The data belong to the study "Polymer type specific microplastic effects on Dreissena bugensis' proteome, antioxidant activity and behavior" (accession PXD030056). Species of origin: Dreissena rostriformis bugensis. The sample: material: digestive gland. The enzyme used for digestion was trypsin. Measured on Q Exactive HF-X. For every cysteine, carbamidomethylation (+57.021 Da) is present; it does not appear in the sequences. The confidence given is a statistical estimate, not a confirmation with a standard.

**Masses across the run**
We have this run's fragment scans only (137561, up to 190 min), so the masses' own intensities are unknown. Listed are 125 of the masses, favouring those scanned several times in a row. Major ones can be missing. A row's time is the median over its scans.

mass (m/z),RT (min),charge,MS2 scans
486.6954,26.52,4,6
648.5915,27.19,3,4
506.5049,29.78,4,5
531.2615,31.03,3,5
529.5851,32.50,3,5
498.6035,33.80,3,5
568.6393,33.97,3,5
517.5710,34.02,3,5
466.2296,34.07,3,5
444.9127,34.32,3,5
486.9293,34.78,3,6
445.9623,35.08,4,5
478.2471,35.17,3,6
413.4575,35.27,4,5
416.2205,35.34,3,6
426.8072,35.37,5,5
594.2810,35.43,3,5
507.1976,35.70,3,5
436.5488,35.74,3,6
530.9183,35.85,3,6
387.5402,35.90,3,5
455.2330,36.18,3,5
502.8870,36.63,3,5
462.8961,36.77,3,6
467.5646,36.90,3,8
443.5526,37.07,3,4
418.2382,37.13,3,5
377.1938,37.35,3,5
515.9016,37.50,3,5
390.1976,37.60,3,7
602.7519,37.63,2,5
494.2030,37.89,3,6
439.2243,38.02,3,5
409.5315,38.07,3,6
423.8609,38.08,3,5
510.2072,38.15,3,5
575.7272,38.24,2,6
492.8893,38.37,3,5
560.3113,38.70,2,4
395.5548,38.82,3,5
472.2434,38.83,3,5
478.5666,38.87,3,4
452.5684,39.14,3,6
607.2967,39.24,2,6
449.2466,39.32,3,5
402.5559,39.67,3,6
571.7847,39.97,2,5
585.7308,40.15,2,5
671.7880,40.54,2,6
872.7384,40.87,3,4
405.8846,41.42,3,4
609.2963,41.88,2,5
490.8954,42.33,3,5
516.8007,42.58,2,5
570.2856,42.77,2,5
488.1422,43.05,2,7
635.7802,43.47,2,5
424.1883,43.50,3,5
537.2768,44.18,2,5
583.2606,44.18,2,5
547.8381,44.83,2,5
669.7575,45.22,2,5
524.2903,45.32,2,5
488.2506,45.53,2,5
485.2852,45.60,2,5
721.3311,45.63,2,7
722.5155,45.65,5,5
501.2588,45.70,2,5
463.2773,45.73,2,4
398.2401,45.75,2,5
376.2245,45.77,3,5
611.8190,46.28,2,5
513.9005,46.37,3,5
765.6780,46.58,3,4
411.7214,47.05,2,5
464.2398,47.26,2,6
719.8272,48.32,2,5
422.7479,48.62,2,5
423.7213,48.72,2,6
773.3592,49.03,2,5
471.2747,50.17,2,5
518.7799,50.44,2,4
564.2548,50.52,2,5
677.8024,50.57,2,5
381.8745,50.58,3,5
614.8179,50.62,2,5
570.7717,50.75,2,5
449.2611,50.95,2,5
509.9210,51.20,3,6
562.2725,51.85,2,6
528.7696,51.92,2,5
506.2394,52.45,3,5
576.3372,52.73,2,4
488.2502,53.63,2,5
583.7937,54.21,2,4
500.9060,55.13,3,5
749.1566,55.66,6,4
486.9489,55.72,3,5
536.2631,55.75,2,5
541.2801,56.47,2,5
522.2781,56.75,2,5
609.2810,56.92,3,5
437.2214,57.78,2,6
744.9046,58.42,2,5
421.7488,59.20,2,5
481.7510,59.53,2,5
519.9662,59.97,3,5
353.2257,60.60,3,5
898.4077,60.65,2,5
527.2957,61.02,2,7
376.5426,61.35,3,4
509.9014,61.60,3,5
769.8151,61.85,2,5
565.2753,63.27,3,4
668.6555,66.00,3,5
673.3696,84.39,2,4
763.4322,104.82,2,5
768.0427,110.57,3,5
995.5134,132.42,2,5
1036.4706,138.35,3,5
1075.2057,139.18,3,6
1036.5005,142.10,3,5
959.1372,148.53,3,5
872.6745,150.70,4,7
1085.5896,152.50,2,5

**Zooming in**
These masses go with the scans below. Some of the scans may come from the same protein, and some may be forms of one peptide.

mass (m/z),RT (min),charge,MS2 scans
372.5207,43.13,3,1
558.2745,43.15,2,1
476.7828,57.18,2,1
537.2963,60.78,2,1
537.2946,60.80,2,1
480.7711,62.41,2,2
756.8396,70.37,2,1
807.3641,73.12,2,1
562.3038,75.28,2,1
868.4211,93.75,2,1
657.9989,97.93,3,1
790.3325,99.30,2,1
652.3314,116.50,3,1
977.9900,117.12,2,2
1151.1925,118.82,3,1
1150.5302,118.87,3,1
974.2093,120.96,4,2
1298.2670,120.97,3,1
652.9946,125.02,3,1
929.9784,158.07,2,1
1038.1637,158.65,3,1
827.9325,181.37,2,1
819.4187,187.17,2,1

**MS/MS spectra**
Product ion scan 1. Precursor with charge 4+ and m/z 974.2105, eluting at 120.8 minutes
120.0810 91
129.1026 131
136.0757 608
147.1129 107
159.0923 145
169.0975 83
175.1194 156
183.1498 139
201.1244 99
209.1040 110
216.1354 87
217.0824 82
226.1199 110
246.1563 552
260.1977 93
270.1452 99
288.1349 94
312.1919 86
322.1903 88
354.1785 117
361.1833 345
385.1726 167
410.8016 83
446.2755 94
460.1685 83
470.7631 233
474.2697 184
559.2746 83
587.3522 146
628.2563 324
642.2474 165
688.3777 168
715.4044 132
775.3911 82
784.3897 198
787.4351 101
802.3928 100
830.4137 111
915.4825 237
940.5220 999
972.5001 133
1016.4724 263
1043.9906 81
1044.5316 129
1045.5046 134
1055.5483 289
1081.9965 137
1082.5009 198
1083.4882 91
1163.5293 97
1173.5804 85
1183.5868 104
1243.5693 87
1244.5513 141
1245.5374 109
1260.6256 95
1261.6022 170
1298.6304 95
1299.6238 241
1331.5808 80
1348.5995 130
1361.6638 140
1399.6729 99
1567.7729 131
Rank 1: DISKDATAIYIEGTAHCANMYPATDQDPQQLIDAR with an M+1 precursor (confidence 0.99)
From: Serine protease K12H4.7 (DPMN_169531, A0A9D4ICC0, Dreissena polymorpha)
Ion assignments: 175.12 [y1], 246.16 [y2], 361.18 [y3], 474.27 [y4], 587.35 [y5], 715.40 [y6], 940.52 [y8], 470.76 [y8(2+)], 1055.55 [y9], 1298.63 [y11], 1399.67 [y12], 1567.77 [y14], 784.39 [y14(2+)], 559.27 [b5], 802.39 [b8], 915.48 [b9], 775.39 [b15(2+)], 1016.47 [b19(2+)], 1082.00 [b20(2+)], 1163.53 [b21(2+)], 201.12 [a2], 169.10 [int. PA], 209.10 [int. AH], 216.14 [int. SK], 217.08 [int. TD], 226.12 [int. PQ], 270.15 [int. PAT], 354.18 [int. PQQ], 385.17 [int. PATD], 460.17 [int. TDQD], 628.26 [int. PATDQD], 136.08 [imm Y], 1082.50 [b20(2+) 13C], 1299.62 [y11 13C]

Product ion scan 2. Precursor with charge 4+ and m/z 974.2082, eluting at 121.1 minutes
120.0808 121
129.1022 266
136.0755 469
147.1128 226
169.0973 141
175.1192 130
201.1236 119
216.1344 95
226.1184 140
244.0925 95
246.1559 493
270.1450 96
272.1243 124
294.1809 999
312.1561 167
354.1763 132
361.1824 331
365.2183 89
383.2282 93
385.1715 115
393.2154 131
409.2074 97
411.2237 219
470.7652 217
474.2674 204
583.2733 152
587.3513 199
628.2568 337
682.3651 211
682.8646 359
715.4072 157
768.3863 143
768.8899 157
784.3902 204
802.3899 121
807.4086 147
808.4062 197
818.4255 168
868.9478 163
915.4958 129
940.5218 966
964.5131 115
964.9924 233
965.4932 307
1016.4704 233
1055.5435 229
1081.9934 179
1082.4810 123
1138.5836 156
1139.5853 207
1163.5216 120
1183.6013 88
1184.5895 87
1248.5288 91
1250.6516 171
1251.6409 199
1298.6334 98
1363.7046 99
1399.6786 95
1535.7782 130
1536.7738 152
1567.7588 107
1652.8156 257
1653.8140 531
Rank 1: DISKDATAIYIEGTAHCANMYPATDQDPQQLIDAR with an M+1 precursor (confidence 0.90)
From: Serine protease K12H4.7 (DPMN_169531, A0A9D4ICC0, Dreissena polymorpha)
Ion assignments: 175.12 [y1], 246.16 [y2], 361.18 [y3], 474.27 [y4], 587.35 [y5], 294.18 [y5(2+)], 715.41 [y6], 940.52 [y8], 470.77 [y8(2+)], 1055.54 [y9], 1183.60 [y10], 1298.63 [y11], 1399.68 [y12], 1567.76 [y14], 784.39 [y14(2+)], 802.39 [b8], 1016.47 [b19(2+)], 1081.99 [b20(2+)], 1163.52 [b21(2+)], 201.12 [a2], 169.10 [int. PA], 216.13 [int. SK], 226.12 [int. PQ], 244.09 [int. DQ], 270.15 [int. PAT], 354.18 [int. PQQ], 385.17 [int. PATD], 628.26 [int. PATDQD], 136.08 [imm Y]

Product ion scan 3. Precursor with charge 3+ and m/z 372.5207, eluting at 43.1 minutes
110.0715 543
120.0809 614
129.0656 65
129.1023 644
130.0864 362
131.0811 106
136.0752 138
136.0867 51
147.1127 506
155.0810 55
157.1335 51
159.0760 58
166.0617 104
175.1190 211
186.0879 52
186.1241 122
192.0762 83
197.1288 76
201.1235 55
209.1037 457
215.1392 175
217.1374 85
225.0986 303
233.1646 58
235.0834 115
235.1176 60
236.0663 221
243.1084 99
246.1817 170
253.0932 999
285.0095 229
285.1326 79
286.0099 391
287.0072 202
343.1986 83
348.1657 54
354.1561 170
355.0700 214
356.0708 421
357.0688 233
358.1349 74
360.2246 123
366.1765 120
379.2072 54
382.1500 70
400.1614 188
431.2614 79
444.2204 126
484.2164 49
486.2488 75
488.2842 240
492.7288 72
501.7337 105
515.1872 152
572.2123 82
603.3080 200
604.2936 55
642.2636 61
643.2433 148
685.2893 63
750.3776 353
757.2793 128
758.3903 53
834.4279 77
Rank 1: LDHFDGANVK (confidence 0.99)
From: a variant or close relative of Serine protease K12H4.7 (DPMN_169531, A0A9D4ICC0, Dreissena polymorpha)
Ion assignments: 147.11 [y1], 246.18 [y2], 360.22 [y3], 431.26 [y4], 488.28 [y5], 603.31 [y6], 750.38 [y7], 444.22 [y8(2+)], 501.73 [y9(2+)], 366.18 [b3], 685.29 [b6], 129.10 [y1-18], 130.09 [y1-17], 343.20 [y3-17], 492.73 [y9-18(2+)], 348.17 [b3-18], 201.12 [a2], 243.11 [int. GAN], 358.13 [int. DGAN], 400.16 [int. DHF], 515.19 [int. DHFD], 110.07 [imm H], 120.08 [imm F]

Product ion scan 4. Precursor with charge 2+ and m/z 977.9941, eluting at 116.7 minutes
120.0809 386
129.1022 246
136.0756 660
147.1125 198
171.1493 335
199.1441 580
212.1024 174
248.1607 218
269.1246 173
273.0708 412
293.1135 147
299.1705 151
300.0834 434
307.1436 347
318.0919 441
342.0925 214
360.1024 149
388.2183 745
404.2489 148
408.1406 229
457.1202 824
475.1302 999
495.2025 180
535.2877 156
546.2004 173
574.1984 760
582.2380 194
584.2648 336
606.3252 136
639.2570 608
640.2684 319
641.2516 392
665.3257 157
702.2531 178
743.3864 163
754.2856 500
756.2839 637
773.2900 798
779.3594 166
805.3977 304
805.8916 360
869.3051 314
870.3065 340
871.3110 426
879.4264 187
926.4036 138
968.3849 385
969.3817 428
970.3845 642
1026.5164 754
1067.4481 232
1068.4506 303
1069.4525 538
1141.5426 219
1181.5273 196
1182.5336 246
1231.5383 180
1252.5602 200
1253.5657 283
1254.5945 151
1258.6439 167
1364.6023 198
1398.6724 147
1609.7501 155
Rank 1: VVFPNGSIDPWHAMGVTK (confidence 0.99)
From: Serine protease K12H4.7 (DPMN_169531, A0A9D4ICC0, Dreissena polymorpha)
Ion assignments: 147.11 [y1], 248.16 [y2], 404.25 [y4], 535.29 [y5], 606.33 [y6], 743.39 [y7], 1141.54 [y10], 1398.67 [y13], 1609.75 [y15], 805.40 [y15(2+)], 199.14 [b2], 1026.52 [b10], 129.10 [y1-18], 171.15 [a2], 120.08 [imm F]

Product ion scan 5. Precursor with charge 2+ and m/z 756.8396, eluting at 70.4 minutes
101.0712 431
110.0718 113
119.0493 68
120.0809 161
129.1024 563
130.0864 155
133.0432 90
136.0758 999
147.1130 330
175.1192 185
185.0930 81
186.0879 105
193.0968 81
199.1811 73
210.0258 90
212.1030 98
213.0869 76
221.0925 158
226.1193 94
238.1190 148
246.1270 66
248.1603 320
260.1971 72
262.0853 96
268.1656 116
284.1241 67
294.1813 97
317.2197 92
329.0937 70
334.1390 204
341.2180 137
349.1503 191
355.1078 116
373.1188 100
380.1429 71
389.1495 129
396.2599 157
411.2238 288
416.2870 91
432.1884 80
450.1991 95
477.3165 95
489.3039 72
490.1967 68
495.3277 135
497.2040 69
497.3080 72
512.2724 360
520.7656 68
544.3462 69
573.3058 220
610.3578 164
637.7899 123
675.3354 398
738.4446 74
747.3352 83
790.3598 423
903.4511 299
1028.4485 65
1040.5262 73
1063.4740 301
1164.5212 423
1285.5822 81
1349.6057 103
Rank 1: YGQTCLDYTYTK (confidence 0.99)
From: Serine protease K12H4.7 (DPMN_169531, A0A9D4ICC0, Dreissena polymorpha)
Ion assignments: 147.11 [y1], 248.16 [y2], 411.22 [y3], 512.27 [y4], 675.34 [y5], 790.36 [y6], 903.45 [y7], 1063.47 [y8], 1164.52 [y9], 1349.61 [y11], 221.09 [b2], 349.15 [b3], 450.20 [b4], 129.10 [y1-18], 130.09 [y1-17], 637.79 [y10-18(2+)], 432.19 [b4-18], 193.10 [a2], 186.09 [int. GQ], 262.09 [int. TC], 380.14 [int. DYT], 389.15 [int. CLD], 490.20 [int. TCLD], 101.07 [imm Q], 133.04 [imm C(cam)], 136.08 [imm Y]

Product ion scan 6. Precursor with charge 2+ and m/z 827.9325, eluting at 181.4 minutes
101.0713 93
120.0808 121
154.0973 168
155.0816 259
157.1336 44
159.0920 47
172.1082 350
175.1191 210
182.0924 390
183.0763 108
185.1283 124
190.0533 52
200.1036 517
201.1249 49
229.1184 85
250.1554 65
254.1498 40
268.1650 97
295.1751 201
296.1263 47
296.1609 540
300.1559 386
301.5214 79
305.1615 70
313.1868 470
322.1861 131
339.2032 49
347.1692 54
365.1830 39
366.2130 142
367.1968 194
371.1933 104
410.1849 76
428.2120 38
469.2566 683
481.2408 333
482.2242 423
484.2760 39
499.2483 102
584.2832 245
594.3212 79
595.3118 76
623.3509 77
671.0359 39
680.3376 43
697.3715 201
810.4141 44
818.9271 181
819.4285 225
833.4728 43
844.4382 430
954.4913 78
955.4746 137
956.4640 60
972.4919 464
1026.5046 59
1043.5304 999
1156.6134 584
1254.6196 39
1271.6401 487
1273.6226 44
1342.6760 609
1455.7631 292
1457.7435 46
Rank 1: QALADLAQFIDFFR (confidence 0.99)
From: Serine protease K12H4.7 (DPMN_169531, A0A9D4ICC0, Dreissena polymorpha)
Ion assignments: 175.12 [y1], 322.19 [y2], 469.26 [y3], 584.28 [y4], 697.37 [y5], 844.44 [y6], 972.49 [y7], 1043.53 [y8], 1156.61 [y9], 1271.64 [y10], 1342.68 [y11], 1455.76 [y12], 200.10 [b2], 313.19 [b3], 499.25 [b5], 305.16 [y2-17], 680.34 [y5-17], 954.49 [y7-18], 955.47 [y7-17], 1026.50 [y8-17], 1254.62 [y10-17], 182.09 [b2-18], 183.08 [b2-17], 295.18 [b3-18], 296.16 [b3-17], 366.21 [b4-18], 367.20 [b4-17], 481.24 [b5-18], 482.22 [b5-17], 594.32 [b6-18], 595.31 [b6-17], 101.07 [a1], 172.11 [a2], 818.93 [prec-18(2+)], 157.13 [int. AL-28], 185.13 [int. AL], 201.12 [int. DL-28], 229.12 [int. DL], 300.16 [int. LAD], 347.17 [int. AQF], 371.19 [int. ALAD], 428.21 [int. DLAQ], 120.08 [imm F], 819.43 [prec-18(2+) 13C]

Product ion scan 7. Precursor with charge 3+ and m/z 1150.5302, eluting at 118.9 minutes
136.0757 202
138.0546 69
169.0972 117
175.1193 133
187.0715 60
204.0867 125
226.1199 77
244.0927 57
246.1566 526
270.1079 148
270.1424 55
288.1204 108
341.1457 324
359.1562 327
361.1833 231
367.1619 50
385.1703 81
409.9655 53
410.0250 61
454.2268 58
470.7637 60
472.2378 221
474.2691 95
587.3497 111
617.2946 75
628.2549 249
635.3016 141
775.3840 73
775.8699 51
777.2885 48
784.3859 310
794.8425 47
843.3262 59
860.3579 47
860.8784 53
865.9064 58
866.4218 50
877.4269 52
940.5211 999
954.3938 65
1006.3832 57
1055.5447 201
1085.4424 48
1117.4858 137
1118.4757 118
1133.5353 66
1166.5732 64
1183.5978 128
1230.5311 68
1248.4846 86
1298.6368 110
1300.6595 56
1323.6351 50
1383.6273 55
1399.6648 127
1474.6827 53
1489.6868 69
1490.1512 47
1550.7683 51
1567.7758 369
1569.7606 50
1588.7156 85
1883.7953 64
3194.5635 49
Rank 1: DATAIYIEGTAHCANMYPATDQDPQQLIDAR (confidence 0.99)
From: Serine protease K12H4.7 (DPMN_169531, A0A9D4ICC0, Dreissena polymorpha)
Ion assignments: 175.12 [y1], 246.16 [y2], 361.18 [y3], 474.27 [y4], 587.35 [y5], 940.52 [y8], 470.76 [y8(2+)], 1055.54 [y9], 1183.60 [y10], 1298.64 [y11], 1399.66 [y12], 1567.78 [y14], 784.39 [y14(2+)], 865.91 [y15(2+)], 1489.69 [y26(2+)], 187.07 [b2], 288.12 [b3], 359.16 [b4], 472.24 [b5], 635.30 [b6], 877.43 [b8], 1474.68 [b14], 1588.72 [b15], 794.84 [b15(2+)], 1166.57 [y10-17], 1550.77 [y14-17], 775.38 [y14-18(2+)], 775.87 [y14-17(2+)], 270.11 [b3-18], 341.15 [b4-18], 454.23 [b5-18], 617.29 [b6-18], 169.10 [int. PA], 226.12 [int. PQ], 244.09 [int. DQ], 270.14 [int. PAT], 385.17 [int. PATD], 628.25 [int. PATDQD], 136.08 [imm Y]

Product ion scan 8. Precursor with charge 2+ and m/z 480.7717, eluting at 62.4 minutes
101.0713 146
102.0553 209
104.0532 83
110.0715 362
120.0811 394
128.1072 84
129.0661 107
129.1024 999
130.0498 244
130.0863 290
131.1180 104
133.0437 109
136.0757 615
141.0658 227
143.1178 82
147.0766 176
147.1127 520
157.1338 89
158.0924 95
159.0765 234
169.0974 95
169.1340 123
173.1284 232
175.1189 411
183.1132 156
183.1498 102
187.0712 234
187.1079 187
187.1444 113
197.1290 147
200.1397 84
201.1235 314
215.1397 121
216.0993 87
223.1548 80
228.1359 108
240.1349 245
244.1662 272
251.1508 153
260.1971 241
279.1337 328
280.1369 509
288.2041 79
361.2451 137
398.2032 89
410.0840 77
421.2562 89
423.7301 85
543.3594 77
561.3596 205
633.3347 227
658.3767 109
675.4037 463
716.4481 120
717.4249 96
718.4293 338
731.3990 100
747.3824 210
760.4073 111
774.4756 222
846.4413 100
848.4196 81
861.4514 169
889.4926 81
Rank 1: ADVNSLTLK (confidence 0.99)
From: Serine protease K12H4.7 (DPMN_169531, A0A9D4ICC0, Dreissena polymorpha)
Ion assignments: 147.11 [y1], 260.20 [y2], 361.25 [y3], 561.36 [y5], 675.40 [y6], 774.48 [y7], 889.49 [y8], 187.07 [b2], 129.10 [y1-18], 130.09 [y1-17], 658.38 [y6-17], 159.08 [a2]

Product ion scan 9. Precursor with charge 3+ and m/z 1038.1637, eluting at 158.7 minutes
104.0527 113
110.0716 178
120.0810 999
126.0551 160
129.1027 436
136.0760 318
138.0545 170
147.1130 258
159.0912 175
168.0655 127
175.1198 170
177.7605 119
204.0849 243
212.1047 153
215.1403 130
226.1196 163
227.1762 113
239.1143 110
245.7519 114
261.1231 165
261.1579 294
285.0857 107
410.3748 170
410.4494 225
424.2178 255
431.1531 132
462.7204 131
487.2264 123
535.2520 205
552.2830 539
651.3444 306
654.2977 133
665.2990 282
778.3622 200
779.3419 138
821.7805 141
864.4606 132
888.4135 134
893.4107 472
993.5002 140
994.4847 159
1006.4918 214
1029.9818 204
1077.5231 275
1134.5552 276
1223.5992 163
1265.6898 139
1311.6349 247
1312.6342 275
Rank 1: IDHTN[Ammonia-loss]TLDLAGFFSNTAGNFENVVQYNK (confidence 0.65)
From: Serine protease K12H4.7 (DPMN_169531, A0A9D4ICC0, Dreissena polymorpha), if the peptide is right
Ion assignments: 147.11 [y1], 261.16 [y2], 424.22 [y3], 552.28 [y4], 651.34 [y5], 864.46 [y7], 993.50 [y8], 1311.63 [y11], 665.30 [b6], 778.36 [b7], 893.41 [b8], 1006.49 [b9], 1077.52 [b10], 1134.56 [b11], 129.10 [y1-18], 535.25 [y4-17], 215.14 [int. TL], 239.11 [int. HT], 110.07 [imm H], 120.08 [imm F], 136.08 [imm Y], 1312.63 [y11 13C]

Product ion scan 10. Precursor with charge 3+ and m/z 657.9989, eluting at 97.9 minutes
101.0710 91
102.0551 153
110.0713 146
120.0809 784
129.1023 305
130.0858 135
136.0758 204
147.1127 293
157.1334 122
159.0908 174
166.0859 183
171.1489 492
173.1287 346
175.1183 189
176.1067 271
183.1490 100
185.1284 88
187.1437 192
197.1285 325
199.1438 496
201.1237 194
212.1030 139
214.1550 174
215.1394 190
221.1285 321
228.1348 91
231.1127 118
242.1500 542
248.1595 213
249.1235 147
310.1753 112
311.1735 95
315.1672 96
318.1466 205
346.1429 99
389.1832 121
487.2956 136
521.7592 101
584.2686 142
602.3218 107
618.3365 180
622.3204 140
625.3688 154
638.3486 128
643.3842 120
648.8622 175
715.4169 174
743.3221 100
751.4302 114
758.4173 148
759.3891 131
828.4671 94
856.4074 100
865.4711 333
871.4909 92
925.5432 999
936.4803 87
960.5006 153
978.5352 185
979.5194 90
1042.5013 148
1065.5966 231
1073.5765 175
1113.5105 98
Rank 1: VVFPNGSIDPWHAM[Oxidation]GVTK with an M+1 precursor (confidence 0.85)
From: Serine protease K12H4.7 (DPMN_169531, A0A9D4ICC0, Dreissena polymorpha)
Ion assignments: 147.11 [y1], 248.16 [y2], 622.32 [y6], 1042.50 [y9], 521.76 [y9(2+)], 199.14 [b2], 129.10 [y1-18], 130.09 [y1-17], 171.15 [a2], 584.27 [int. PNGSID], 110.07 [imm H], 120.08 [imm F], 159.09 [imm W]

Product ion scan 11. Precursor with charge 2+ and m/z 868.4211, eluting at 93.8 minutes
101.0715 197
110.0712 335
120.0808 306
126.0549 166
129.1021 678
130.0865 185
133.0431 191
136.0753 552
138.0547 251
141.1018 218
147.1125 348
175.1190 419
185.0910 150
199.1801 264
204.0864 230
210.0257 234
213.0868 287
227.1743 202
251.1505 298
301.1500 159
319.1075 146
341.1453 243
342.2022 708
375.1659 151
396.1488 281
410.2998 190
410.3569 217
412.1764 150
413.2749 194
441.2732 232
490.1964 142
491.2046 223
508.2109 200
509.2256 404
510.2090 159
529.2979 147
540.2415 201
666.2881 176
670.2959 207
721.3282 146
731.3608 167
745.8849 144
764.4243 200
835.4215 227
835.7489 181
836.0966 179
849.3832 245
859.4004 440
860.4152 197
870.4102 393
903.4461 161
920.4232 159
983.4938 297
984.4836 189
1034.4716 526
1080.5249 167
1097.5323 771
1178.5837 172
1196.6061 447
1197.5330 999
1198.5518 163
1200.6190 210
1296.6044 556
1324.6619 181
Rank 1: APDQQVNLSLMYSNR (confidence 0.99)
From: RNA-polymerase II-associated protein 3-like C-terminal domain-containing protein (DPMN_057834, A0A9D4HER0, Dreissena polymorpha)
Ion assignments: 175.12 [y1], 670.30 [y5], 870.41 [y7], 983.49 [y8], 1097.53 [y9], 1196.61 [y10], 1324.66 [y11], 412.18 [b4], 540.24 [b5], 1178.58 [y10-18], 141.10 [a2], 341.15 [int. PDQ], 101.07 [imm Q], 136.08 [imm Y]
Apparently also in the isolation window: IIDVVYNASNNEMVR [z=2] - 227.17 [b2], 342.20 [b3], 849.38 [y7], 920.42 [y8], 1197.53 [y10]

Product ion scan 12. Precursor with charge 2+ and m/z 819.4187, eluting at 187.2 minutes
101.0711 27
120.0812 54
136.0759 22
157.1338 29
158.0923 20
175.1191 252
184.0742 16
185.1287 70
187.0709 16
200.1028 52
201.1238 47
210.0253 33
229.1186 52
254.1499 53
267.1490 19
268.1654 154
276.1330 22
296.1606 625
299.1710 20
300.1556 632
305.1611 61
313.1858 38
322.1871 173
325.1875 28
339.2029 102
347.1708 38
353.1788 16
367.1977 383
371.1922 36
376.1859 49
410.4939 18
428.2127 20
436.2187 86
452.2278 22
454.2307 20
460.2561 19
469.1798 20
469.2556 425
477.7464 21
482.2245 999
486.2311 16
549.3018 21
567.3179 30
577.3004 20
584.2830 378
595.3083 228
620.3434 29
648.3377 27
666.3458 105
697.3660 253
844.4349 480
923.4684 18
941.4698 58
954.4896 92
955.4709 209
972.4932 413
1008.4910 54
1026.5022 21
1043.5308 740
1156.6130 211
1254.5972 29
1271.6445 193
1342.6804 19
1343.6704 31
Relative to scan 6, this peptide measures about 17.03 Da lighter. Shared peaks include scan 6's y4, y5, y6, y7, y8, y9, y10 and y11. Shifted by that mass: scan 6's b3 to 296.16, b5 to 482.22.
Rank 1: [Gln->pyro-Glu]-QALADLAQFIDFFR (confidence 0.99)
From: Serine protease K12H4.7 (DPMN_169531, A0A9D4ICC0, Dreissena polymorpha)
Ion assignments: 175.12 [y1], 322.19 [y2], 469.26 [y3], 584.28 [y4], 697.37 [y5], 844.43 [y6], 972.49 [y7], 1043.53 [y8], 1156.61 [y9], 1271.64 [y10], 1342.68 [y11], 296.16 [b3], 367.20 [b4], 482.22 [b5], 595.31 [b6], 666.35 [b7], 941.47 [b9], 158.09 [y1-17], 305.16 [y2-17], 452.23 [y3-17], 954.49 [y7-18], 955.47 [y7-17], 477.75 [y7-18(2+)], 1026.50 [y8-17], 577.30 [b6-18], 648.34 [b7-18], 923.47 [b9-18], 268.17 [a3], 339.20 [a4], 454.23 [a5], 567.32 [a6], 157.13 [int. AL-28], 185.13 [int. AL], 187.07 [int. AD], 200.10 [int. AQ], 201.12 [int. DL-28], 229.12 [int. DL], 276.13 [int. QF], 300.16 [int. LAD], 313.19 [int. LAQ], 347.17 [int. AQF], 371.19 [int. ALAD], 376.19 [int. FID], 428.21 [int. DLAQ], 460.26 [int. LAQF], 101.07 [imm Q], 120.08 [imm F]

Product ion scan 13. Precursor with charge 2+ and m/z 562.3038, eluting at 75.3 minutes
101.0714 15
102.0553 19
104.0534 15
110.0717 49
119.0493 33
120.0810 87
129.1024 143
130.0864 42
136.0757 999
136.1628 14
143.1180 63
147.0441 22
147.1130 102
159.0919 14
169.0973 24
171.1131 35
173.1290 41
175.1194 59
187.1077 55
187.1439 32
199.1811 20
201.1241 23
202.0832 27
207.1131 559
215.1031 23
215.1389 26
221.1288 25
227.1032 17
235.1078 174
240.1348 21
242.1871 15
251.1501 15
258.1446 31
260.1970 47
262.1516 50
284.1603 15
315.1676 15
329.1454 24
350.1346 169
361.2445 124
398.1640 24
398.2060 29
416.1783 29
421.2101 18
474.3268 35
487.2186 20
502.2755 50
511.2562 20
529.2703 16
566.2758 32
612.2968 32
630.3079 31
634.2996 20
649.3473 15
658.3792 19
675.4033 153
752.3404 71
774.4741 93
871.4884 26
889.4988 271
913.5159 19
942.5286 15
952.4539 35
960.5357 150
Compared with scan 8, the neutral mass is about 163.06 Da heavier. Recurring here: scan 8's y1, y2, y3, y6, y7 and y8. Moved by the same mass: scan 8's b2 to 350.13 (b3 here).
Rank 1: YADVNSLTLK (confidence 0.99)
From: Serine protease K12H4.7 (DPMN_169531, A0A9D4ICC0, Dreissena polymorpha)
Ion assignments: 147.11 [y1], 260.20 [y2], 361.24 [y3], 474.33 [y4], 675.40 [y6], 774.47 [y7], 889.50 [y8], 960.54 [y9], 235.11 [b2], 350.13 [b3], 129.10 [y1-18], 130.09 [y1-17], 242.19 [y2-18], 658.38 [y6-17], 871.49 [y8-18], 942.53 [y9-18], 207.11 [a2], 173.13 [int. SL-28], 187.11 [int. DV-28], 187.14 [int. LT-28], 201.12 [int. SL], 202.08 [int. NS], 215.10 [int. DV], 215.14 [int. LT], 315.17 [int. NSL], 329.15 [int. DVN], 416.18 [int. DVNS], 136.08 [imm Y]

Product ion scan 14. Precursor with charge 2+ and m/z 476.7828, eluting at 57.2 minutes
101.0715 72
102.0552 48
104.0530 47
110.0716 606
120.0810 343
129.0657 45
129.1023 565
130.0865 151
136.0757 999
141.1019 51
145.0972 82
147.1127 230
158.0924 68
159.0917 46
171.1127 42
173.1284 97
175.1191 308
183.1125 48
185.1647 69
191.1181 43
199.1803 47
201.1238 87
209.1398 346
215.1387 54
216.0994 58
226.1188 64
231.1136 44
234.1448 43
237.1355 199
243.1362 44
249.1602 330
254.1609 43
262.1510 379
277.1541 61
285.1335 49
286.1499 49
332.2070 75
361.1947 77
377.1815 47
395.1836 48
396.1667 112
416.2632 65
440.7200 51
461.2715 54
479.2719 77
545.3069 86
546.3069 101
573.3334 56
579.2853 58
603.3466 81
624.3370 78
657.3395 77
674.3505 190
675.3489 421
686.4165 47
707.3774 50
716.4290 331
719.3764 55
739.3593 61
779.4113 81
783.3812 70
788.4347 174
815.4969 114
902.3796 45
Rank 1: HVLLLDSR (confidence 0.99)
From: RNA-polymerase II-associated protein 3-like C-terminal domain-containing protein (DPMN_057834, A0A9D4HER0, Dreissena polymorpha)
Ion assignments: 175.12 [y1], 262.15 [y2], 377.18 [y3], 603.35 [y5], 716.43 [y6], 815.50 [y7], 237.14 [b2], 158.09 [y1-17], 332.21 [b3-18], 209.14 [a2], 110.07 [imm H]

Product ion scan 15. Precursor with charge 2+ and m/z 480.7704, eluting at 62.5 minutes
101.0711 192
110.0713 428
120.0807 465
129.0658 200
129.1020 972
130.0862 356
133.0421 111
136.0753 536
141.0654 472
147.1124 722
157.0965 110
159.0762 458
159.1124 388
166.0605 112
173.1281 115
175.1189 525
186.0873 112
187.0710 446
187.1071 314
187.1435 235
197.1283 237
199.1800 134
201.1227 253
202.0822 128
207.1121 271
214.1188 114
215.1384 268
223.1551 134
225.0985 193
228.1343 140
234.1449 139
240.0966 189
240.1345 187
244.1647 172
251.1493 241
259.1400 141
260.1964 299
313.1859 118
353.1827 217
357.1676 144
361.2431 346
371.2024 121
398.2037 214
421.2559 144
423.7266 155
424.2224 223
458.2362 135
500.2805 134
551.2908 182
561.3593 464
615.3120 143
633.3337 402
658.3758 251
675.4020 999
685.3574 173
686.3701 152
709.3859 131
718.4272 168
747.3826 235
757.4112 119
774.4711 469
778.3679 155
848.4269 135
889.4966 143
The same precursor as scan 8 and at about the same time. Shared peaks include scan 8's b2, y1, y2, y3, y5, y6, y7 and y8.
Rank 1: ADVNSLTLK (confidence 0.99)
From: Serine protease K12H4.7 (DPMN_169531, A0A9D4ICC0, Dreissena polymorpha)
Ion assignments: 147.11 [y1], 260.20 [y2], 361.24 [y3], 561.36 [y5], 675.40 [y6], 774.47 [y7], 889.50 [y8], 187.07 [b2], 129.10 [y1-18], 130.09 [y1-17], 658.38 [y6-17], 159.08 [a2]

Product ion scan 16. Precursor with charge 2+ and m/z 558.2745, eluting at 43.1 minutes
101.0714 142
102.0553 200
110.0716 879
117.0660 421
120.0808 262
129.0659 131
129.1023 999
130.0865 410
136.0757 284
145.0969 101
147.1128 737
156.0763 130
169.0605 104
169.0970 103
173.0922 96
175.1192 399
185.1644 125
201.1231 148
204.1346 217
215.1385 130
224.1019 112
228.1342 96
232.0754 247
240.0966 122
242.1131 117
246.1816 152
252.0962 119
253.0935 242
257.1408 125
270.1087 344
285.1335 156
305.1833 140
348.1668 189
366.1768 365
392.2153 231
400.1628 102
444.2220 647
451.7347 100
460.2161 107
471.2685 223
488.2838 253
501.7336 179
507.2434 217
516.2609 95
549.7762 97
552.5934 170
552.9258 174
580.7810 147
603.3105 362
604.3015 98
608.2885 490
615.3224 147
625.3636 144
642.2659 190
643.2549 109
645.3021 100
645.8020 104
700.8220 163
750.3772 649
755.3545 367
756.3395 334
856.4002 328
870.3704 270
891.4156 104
The same neutral mass as scan 3, in a different charge state and at about the same time. The peaks in common include that scan's b3, y1, y2, y5, y6, y7, y8(2+) and y9(2+).
Rank 1: LDHFDGANVK (confidence 0.99)
From: a variant or close relative of Serine protease K12H4.7 (DPMN_169531, A0A9D4ICC0, Dreissena polymorpha)
Ion assignments: 147.11 [y1], 246.18 [y2], 488.28 [y5], 603.31 [y6], 750.38 [y7], 444.22 [y8(2+)], 501.73 [y9(2+)], 366.18 [b3], 870.37 [b8], 129.10 [y1-18], 130.09 [y1-17], 348.17 [b3-18], 201.12 [a2], 400.16 [int. DHF], 110.07 [imm H], 120.08 [imm F]

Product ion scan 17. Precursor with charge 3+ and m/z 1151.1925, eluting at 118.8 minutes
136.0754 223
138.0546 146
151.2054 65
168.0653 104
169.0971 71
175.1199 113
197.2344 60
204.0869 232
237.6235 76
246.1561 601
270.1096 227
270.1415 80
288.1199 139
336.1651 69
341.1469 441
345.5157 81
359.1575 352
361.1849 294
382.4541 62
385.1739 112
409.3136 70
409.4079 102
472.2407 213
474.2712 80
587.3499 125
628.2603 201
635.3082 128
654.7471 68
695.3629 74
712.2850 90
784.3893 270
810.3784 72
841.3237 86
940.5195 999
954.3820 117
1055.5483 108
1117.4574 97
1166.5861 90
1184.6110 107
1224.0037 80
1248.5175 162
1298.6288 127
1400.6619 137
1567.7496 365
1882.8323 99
Rank 1: DATAIYIEGTAHCAN[Deamidated]MYPATDQDPQQLIDAR with an M+1 precursor (confidence 0.50); or DATAIYIEGTAHCANMYPATDQDPQQLIDAR with an M+2 precursor (confidence 0.40)
From: Serine protease K12H4.7 (DPMN_169531, A0A9D4ICC0, Dreissena polymorpha)
Ion assignments (first sequence): 175.12 [y1], 246.16 [y2], 361.18 [y3], 474.27 [y4], 587.35 [y5], 940.52 [y8], 1055.55 [y9], 1298.63 [y11], 1567.75 [y14], 784.39 [y14(2+)], 288.12 [b3], 359.16 [b4], 472.24 [b5], 635.31 [b6], 1166.59 [y10-17], 270.11 [b3-18], 341.15 [b4-18], 169.10 [int. PA], 385.17 [int. PATD], 628.26 [int. PATDQD], 136.08 [imm Y]

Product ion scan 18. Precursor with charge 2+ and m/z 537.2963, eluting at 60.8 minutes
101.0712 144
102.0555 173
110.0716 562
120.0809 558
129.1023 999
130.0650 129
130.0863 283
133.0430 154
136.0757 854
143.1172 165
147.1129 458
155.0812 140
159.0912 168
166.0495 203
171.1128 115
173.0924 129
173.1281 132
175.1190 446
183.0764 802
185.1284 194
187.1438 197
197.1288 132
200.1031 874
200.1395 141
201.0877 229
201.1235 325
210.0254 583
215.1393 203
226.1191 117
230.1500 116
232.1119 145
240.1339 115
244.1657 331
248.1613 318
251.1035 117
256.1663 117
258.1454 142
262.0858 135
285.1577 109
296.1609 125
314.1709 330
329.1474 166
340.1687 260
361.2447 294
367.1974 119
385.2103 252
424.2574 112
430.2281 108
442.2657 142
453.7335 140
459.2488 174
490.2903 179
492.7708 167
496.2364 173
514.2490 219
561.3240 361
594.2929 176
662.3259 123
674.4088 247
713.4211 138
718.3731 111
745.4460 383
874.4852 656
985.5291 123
Rank 1: AQEALAEITK (confidence 0.99)
From: RNA-polymerase II-associated protein 3-like C-terminal domain-containing protein (DPMN_057834, A0A9D4HER0, Dreissena polymorpha)
Ion assignments: 147.11 [y1], 248.16 [y2], 361.24 [y3], 490.29 [y4], 561.32 [y5], 674.41 [y6], 745.45 [y7], 874.49 [y8], 200.10 [b2], 329.15 [b3], 129.10 [y1-18], 130.09 [y1-17], 230.15 [y2-18], 985.53 [y9-17], 492.77 [y9-18(2+)], 183.08 [b2-17], 496.24 [b5-17], 256.17 [int. ALA], 296.16 [int. EAL-18], 314.17 [int. EAL], 385.21 [int. EALA], 101.07 [imm Q], 102.06 [imm E]

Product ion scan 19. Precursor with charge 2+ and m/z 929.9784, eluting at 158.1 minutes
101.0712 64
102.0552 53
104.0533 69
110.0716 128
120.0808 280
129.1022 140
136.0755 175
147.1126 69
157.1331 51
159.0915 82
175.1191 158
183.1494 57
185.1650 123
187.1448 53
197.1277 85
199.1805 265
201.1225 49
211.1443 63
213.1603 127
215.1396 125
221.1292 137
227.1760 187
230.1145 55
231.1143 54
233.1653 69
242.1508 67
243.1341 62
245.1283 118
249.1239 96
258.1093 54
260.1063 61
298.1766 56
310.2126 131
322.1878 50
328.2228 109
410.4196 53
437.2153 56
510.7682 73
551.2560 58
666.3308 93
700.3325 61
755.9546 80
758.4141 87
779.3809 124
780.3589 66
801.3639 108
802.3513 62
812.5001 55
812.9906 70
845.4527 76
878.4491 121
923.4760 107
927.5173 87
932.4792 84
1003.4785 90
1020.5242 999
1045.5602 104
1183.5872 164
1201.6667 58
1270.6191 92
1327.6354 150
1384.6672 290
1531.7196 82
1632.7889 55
Rank 1: LITFGGSYPGSLSAWFR (confidence 0.99)
From: Serine protease K12H4.7 (DPMN_169531, A0A9D4ICC0, Dreissena polymorpha)
Ion assignments: 175.12 [y1], 322.19 [y2], 666.33 [y5], 923.48 [y8], 1020.52 [y9], 510.77 [y9(2+)], 1183.59 [y10], 1270.62 [y11], 1327.64 [y12], 1384.67 [y13], 1531.72 [y14], 1632.79 [y15], 227.18 [b2], 328.22 [b3], 310.21 [b3-18], 199.18 [a2], 187.14 [int. IT-28], 197.13 [int. IT-18], 201.12 [int. SL], 215.14 [int. IT], 221.13 [int. TF-28], 231.11 [int. TF-18], 249.12 [int. TF], 120.08 [imm F], 136.08 [imm Y], 159.09 [imm W]

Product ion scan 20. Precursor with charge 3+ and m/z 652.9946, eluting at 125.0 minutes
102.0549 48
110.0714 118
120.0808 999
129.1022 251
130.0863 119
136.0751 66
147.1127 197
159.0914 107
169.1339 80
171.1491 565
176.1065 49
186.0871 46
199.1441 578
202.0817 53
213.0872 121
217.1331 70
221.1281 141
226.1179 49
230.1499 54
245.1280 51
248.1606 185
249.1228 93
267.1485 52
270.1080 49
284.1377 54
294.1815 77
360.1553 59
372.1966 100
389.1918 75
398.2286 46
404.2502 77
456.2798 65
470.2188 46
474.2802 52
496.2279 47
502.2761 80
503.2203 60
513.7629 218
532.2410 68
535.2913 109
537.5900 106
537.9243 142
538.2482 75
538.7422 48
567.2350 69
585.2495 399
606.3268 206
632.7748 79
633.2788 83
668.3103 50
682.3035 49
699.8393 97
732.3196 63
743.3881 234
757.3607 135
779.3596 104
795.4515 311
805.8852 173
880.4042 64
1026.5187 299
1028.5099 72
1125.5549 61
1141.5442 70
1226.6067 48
Rank 1: VVFPN[Deamidated]GSIDPWHAMGVTK with an M+1 precursor (confidence 0.90)
From: Serine protease K12H4.7 (DPMN_169531, A0A9D4ICC0, Dreissena polymorpha)
Ion assignments: 147.11 [y1], 248.16 [y2], 404.25 [y4], 535.29 [y5], 606.33 [y6], 743.39 [y7], 372.20 [y7(2+)], 1026.52 [y9], 513.76 [y9(2+)], 1141.54 [y10], 699.84 [y13(2+)], 757.36 [y14(2+)], 805.89 [y15(2+)], 537.59 [y15(3+)], 199.14 [b2], 129.10 [y1-18], 130.09 [y1-17], 230.15 [y2-18], 171.15 [a2], 213.09 [int. PN[Deamidated]], 217.13 [int. FP-28], 245.13 [int. FP], 270.11 [int. PN[Deamidated]G], 284.14 [int. PW], 360.16 [int. FPN[Deamidated]], 585.25 [int. PN[Deamidated]GSID], 110.07 [imm H], 120.08 [imm F], 159.09 [imm W], 537.92 [y15(3+) 13C]

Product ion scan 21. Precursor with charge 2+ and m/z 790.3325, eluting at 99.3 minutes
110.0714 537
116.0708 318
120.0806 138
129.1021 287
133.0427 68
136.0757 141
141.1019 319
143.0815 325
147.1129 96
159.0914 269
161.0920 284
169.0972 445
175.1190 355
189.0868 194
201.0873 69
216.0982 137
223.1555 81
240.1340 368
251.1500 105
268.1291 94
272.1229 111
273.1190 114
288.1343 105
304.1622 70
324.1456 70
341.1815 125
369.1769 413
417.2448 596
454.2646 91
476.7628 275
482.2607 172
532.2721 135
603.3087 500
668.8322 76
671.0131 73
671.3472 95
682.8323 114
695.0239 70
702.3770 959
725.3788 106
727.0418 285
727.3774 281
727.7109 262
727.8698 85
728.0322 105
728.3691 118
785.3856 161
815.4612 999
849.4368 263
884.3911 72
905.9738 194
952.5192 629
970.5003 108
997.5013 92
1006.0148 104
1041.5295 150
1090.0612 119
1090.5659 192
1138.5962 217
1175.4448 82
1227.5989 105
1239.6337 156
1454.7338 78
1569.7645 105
Rank 1: FGTVCMFMSENEK (confidence 0.90)
From: RNA-polymerase II-associated protein 3-like C-terminal domain-containing protein (DPMN_057834, A0A9D4HER0, Dreissena polymorpha)
Ion assignments: 147.11 [y1], 884.39 [y7], 1175.44 [y9], 129.10 [y1-18], 288.13 [b3-18], 120.08 [imm F], 133.04 [imm C(cam)]

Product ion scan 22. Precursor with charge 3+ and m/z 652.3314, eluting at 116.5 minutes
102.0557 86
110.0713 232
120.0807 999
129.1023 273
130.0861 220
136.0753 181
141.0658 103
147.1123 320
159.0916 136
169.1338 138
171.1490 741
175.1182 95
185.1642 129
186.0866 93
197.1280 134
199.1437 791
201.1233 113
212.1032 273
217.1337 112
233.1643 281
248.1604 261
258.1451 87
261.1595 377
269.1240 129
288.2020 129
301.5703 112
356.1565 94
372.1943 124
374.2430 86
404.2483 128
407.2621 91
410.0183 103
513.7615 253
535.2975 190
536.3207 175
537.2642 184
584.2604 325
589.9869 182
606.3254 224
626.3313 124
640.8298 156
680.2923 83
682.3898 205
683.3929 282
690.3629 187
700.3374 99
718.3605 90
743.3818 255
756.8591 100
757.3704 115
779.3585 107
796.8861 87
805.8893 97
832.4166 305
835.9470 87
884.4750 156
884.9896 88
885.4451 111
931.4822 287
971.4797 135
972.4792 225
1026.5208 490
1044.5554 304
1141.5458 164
Same neutral mass as scan 4, at another charge and at about the same time. The peaks in common include that scan's b10, y1, y2, y4, y5, y6, y7 and y10.
Rank 1: VVFPNGSIDPWHAMGVTK (confidence 0.99)
From: Serine protease K12H4.7 (DPMN_169531, A0A9D4ICC0, Dreissena polymorpha)
Ion assignments: 147.11 [y1], 248.16 [y2], 404.25 [y4], 535.30 [y5], 606.33 [y6], 743.38 [y7], 372.19 [y7(2+)], 513.76 [y9(2+)], 1141.55 [y10], 756.86 [y14(2+)], 537.26 [y15(3+)], 199.14 [b2], 1026.52 [b10], 129.10 [y1-18], 130.09 [y1-17], 796.89 [y15-17(2+)], 171.15 [a2], 201.12 [int. SI], 212.10 [int. PN], 258.15 [int. GSI], 269.12 [int. PNG], 356.16 [int. PNGS], 680.29 [int. PWHAMG], 110.07 [imm H], 120.08 [imm F], 159.09 [imm W]

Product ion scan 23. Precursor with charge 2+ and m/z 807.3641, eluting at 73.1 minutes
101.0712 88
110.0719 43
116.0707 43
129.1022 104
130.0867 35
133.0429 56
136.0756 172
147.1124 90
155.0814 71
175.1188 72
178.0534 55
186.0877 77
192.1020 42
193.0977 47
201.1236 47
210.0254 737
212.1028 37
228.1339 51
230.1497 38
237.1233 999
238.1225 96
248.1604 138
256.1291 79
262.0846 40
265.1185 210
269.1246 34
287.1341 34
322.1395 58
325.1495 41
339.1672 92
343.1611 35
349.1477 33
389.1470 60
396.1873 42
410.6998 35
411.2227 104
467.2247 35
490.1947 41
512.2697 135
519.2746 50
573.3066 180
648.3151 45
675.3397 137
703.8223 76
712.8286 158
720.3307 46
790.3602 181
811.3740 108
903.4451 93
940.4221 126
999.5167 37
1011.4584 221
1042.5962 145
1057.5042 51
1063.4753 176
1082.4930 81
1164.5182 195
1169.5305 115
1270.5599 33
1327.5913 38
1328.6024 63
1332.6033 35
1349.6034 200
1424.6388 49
Compared with scan 5, this peptide measures about 101.05 Da heavier. Shared peaks include that scan's y3, y4, y5, y6, y7, y8, y9 and y11. Shifted by that mass: scan 5's b2 to 322.14 (b3 here).
Rank 1: TYGQTCLDYTYTK (confidence 0.99)
From: Serine protease K12H4.7 (DPMN_169531, A0A9D4ICC0, Dreissena polymorpha)
Ion assignments: 147.11 [y1], 248.16 [y2], 411.22 [y3], 512.27 [y4], 675.34 [y5], 790.36 [y6], 903.45 [y7], 1063.48 [y8], 1164.52 [y9], 1349.60 [y11], 265.12 [b2], 322.14 [b3], 129.10 [y1-18], 130.09 [y1-17], 230.15 [y2-18], 237.12 [a2], 186.09 [int. GQ], 262.08 [int. TC], 269.12 [int. GQT-18], 287.13 [int. GQT], 349.15 [int. YGQ], 389.15 [int. CLD], 490.19 [int. TCLD], 101.07 [imm Q], 133.04 [imm C(cam)], 136.08 [imm Y]

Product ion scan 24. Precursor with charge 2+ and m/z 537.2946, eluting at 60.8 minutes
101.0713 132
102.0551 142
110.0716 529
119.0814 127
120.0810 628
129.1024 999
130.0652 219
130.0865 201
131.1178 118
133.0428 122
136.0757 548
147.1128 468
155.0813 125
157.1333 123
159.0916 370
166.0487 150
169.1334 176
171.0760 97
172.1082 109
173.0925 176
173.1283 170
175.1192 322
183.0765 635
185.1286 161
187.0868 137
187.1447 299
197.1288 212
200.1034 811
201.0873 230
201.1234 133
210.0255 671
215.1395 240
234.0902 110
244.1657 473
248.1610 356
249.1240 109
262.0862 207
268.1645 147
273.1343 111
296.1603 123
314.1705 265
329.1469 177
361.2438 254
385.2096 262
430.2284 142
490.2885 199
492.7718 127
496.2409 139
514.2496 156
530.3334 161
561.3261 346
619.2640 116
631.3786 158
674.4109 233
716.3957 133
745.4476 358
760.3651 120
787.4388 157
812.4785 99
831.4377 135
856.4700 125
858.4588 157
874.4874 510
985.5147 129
Same precursor as scan 18 and at about the same time. Recurring here: that scan's y1, y2, y3, y4, y5, y6, y7 and y8.
Rank 1: AQEALAEITK (confidence 0.99)
From: RNA-polymerase II-associated protein 3-like C-terminal domain-containing protein (DPMN_057834, A0A9D4HER0, Dreissena polymorpha)
Ion assignments: 147.11 [y1], 248.16 [y2], 361.24 [y3], 490.29 [y4], 561.33 [y5], 674.41 [y6], 745.45 [y7], 874.49 [y8], 200.10 [b2], 329.15 [b3], 129.10 [y1-18], 130.09 [y1-17], 985.51 [y9-17], 492.77 [y9-18(2+)], 183.08 [b2-17], 496.24 [b5-17], 172.11 [a2], 296.16 [int. EAL-18], 314.17 [int. EAL], 385.21 [int. EALA], 101.07 [imm Q], 102.06 [imm E]

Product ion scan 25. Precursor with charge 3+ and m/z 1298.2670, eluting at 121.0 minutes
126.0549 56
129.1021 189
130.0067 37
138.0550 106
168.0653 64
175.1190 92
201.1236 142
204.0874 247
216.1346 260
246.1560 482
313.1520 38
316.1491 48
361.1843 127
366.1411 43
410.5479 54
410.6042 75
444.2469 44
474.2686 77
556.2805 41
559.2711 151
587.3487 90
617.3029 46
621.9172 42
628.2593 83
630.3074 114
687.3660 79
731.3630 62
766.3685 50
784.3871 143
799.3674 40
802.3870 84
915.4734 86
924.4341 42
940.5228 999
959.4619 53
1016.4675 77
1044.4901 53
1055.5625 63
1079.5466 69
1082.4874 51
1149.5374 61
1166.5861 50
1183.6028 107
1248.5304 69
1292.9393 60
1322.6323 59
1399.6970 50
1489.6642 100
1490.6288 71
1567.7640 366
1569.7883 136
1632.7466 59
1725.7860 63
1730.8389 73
Against scan 7, this peptide measures about 443.21 Da heavier. The peaks in common include that scan's y4, y5, y8, y9, y10, y14, y14(2+) and y26(2+). Moved by the same mass, divided by the ion's charge: scan 7's b15(2+) to 1016.47 (b19(2+) here).
Rank 1: DISKDATAIYIEGTAHCANMYPATDQDPQQLIDAR (confidence 0.90)
From: Serine protease K12H4.7 (DPMN_169531, A0A9D4ICC0, Dreissena polymorpha)
Ion assignments: 175.12 [y1], 246.16 [y2], 361.18 [y3], 474.27 [y4], 587.35 [y5], 940.52 [y8], 1055.56 [y9], 1183.60 [y10], 1399.70 [y12], 1567.76 [y14], 784.39 [y14(2+)], 1730.84 [y15], 1489.66 [y26(2+)], 316.15 [b3], 444.25 [b4], 559.27 [b5], 630.31 [b6], 731.36 [b7], 802.39 [b8], 915.47 [b9], 959.46 [b18(2+)], 1016.47 [b19(2+)], 1166.59 [y10-17], 201.12 [a2], 216.13 [int. SK], 628.26 [int. PATDQD]

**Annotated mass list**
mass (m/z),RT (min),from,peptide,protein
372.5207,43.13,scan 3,LDHFDGANVK,a variant or close relative of Serine protease K12H4.7 (A0A9D4ICC0)
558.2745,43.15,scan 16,LDHFDGANVK,a variant or close relative of Serine protease K12H4.7 (A0A9D4ICC0)
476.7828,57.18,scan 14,HVLLLDSR,RNA-polymerase II-associated protein 3-like C-terminal domain-containing protein (A0A9D4HER0)
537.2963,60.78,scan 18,AQEALAEITK,RNA-polymerase II-associated protein 3-like C-terminal domain-containing protein (A0A9D4HER0)
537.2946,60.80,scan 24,AQEALAEITK,RNA-polymerase II-associated protein 3-like C-terminal domain-containing protein (A0A9D4HER0)
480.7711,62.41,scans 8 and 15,ADVNSLTLK,Serine protease K12H4.7 (A0A9D4ICC0)
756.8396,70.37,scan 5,YGQTCLDYTYTK,Serine protease K12H4.7 (A0A9D4ICC0)
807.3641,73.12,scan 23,TYGQTCLDYTYTK,Serine protease K12H4.7 (A0A9D4ICC0)
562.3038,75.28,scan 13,YADVNSLTLK,Serine protease K12H4.7 (A0A9D4ICC0)
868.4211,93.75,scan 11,APDQQVNLSLMYSNR,RNA-polymerase II-associated protein 3-like C-terminal domain-containing protein (A0A9D4HER0)
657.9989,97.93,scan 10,VVFPNGSIDPWHAM[Oxidation]GVTK with an M+1 precursor,Serine protease K12H4.7 (A0A9D4ICC0)
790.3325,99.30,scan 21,FGTVCMFMSENEK,RNA-polymerase II-associated protein 3-like C-terminal domain-containing protein (A0A9D4HER0)
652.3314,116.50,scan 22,VVFPNGSIDPWHAMGVTK,Serine protease K12H4.7 (A0A9D4ICC0)
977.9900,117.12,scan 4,VVFPNGSIDPWHAMGVTK,Serine protease K12H4.7 (A0A9D4ICC0)
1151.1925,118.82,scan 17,DATAIYIEGTAHCAN[Deamidated]MYPATDQDPQQLIDAR with an M+1 precursor (uncertain),Serine protease K12H4.7 (A0A9D4ICC0)
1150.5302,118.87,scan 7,DATAIYIEGTAHCANMYPATDQDPQQLIDAR,Serine protease K12H4.7 (A0A9D4ICC0)
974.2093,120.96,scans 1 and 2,DISKDATAIYIEGTAHCANMYPATDQDPQQLIDAR with an M+1 precursor,Serine protease K12H4.7 (A0A9D4ICC0)
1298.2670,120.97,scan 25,DISKDATAIYIEGTAHCANMYPATDQDPQQLIDAR,Serine protease K12H4.7 (A0A9D4ICC0)
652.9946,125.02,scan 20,VVFPN[Deamidated]GSIDPWHAMGVTK with an M+1 precursor,Serine protease K12H4.7 (A0A9D4ICC0)
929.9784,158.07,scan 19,LITFGGSYPGSLSAWFR,Serine protease K12H4.7 (A0A9D4ICC0)
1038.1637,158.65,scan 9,IDHTN[Ammonia-loss]TLDLAGFFSNTAGNFENVVQYNK (uncertain),"Serine protease K12H4.7 (A0A9D4ICC0), if the peptide is right"
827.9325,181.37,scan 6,QALADLAQFIDFFR,Serine protease K12H4.7 (A0A9D4ICC0)
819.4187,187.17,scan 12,[Gln->pyro-Glu]-QALADLAQFIDFFR,Serine protease K12H4.7 (A0A9D4ICC0)

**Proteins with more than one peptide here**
- Scans 1, 2, 3, 4, 5, 6, 7, 8, 10, 12, 13, 15, 16, 17, 19, 20, 22, 23 and 25: 10 peptides of Serine protease K12H4.7 (DPMN_169531, A0A9D4ICC0, Dreissena polymorpha) or of its close relatives. Scan 9 may belong here too.
- Scans 11, 14, 18, 21 and 24: 4 peptides of RNA-polymerase II-associated protein 3-like C-terminal domain-containing protein (DPMN_057834, A0A9D4HER0, Dreissena polymorpha). These scans cover residues 312-321, 621-635, 688-695 and 1163-1175 of its 1207 residues.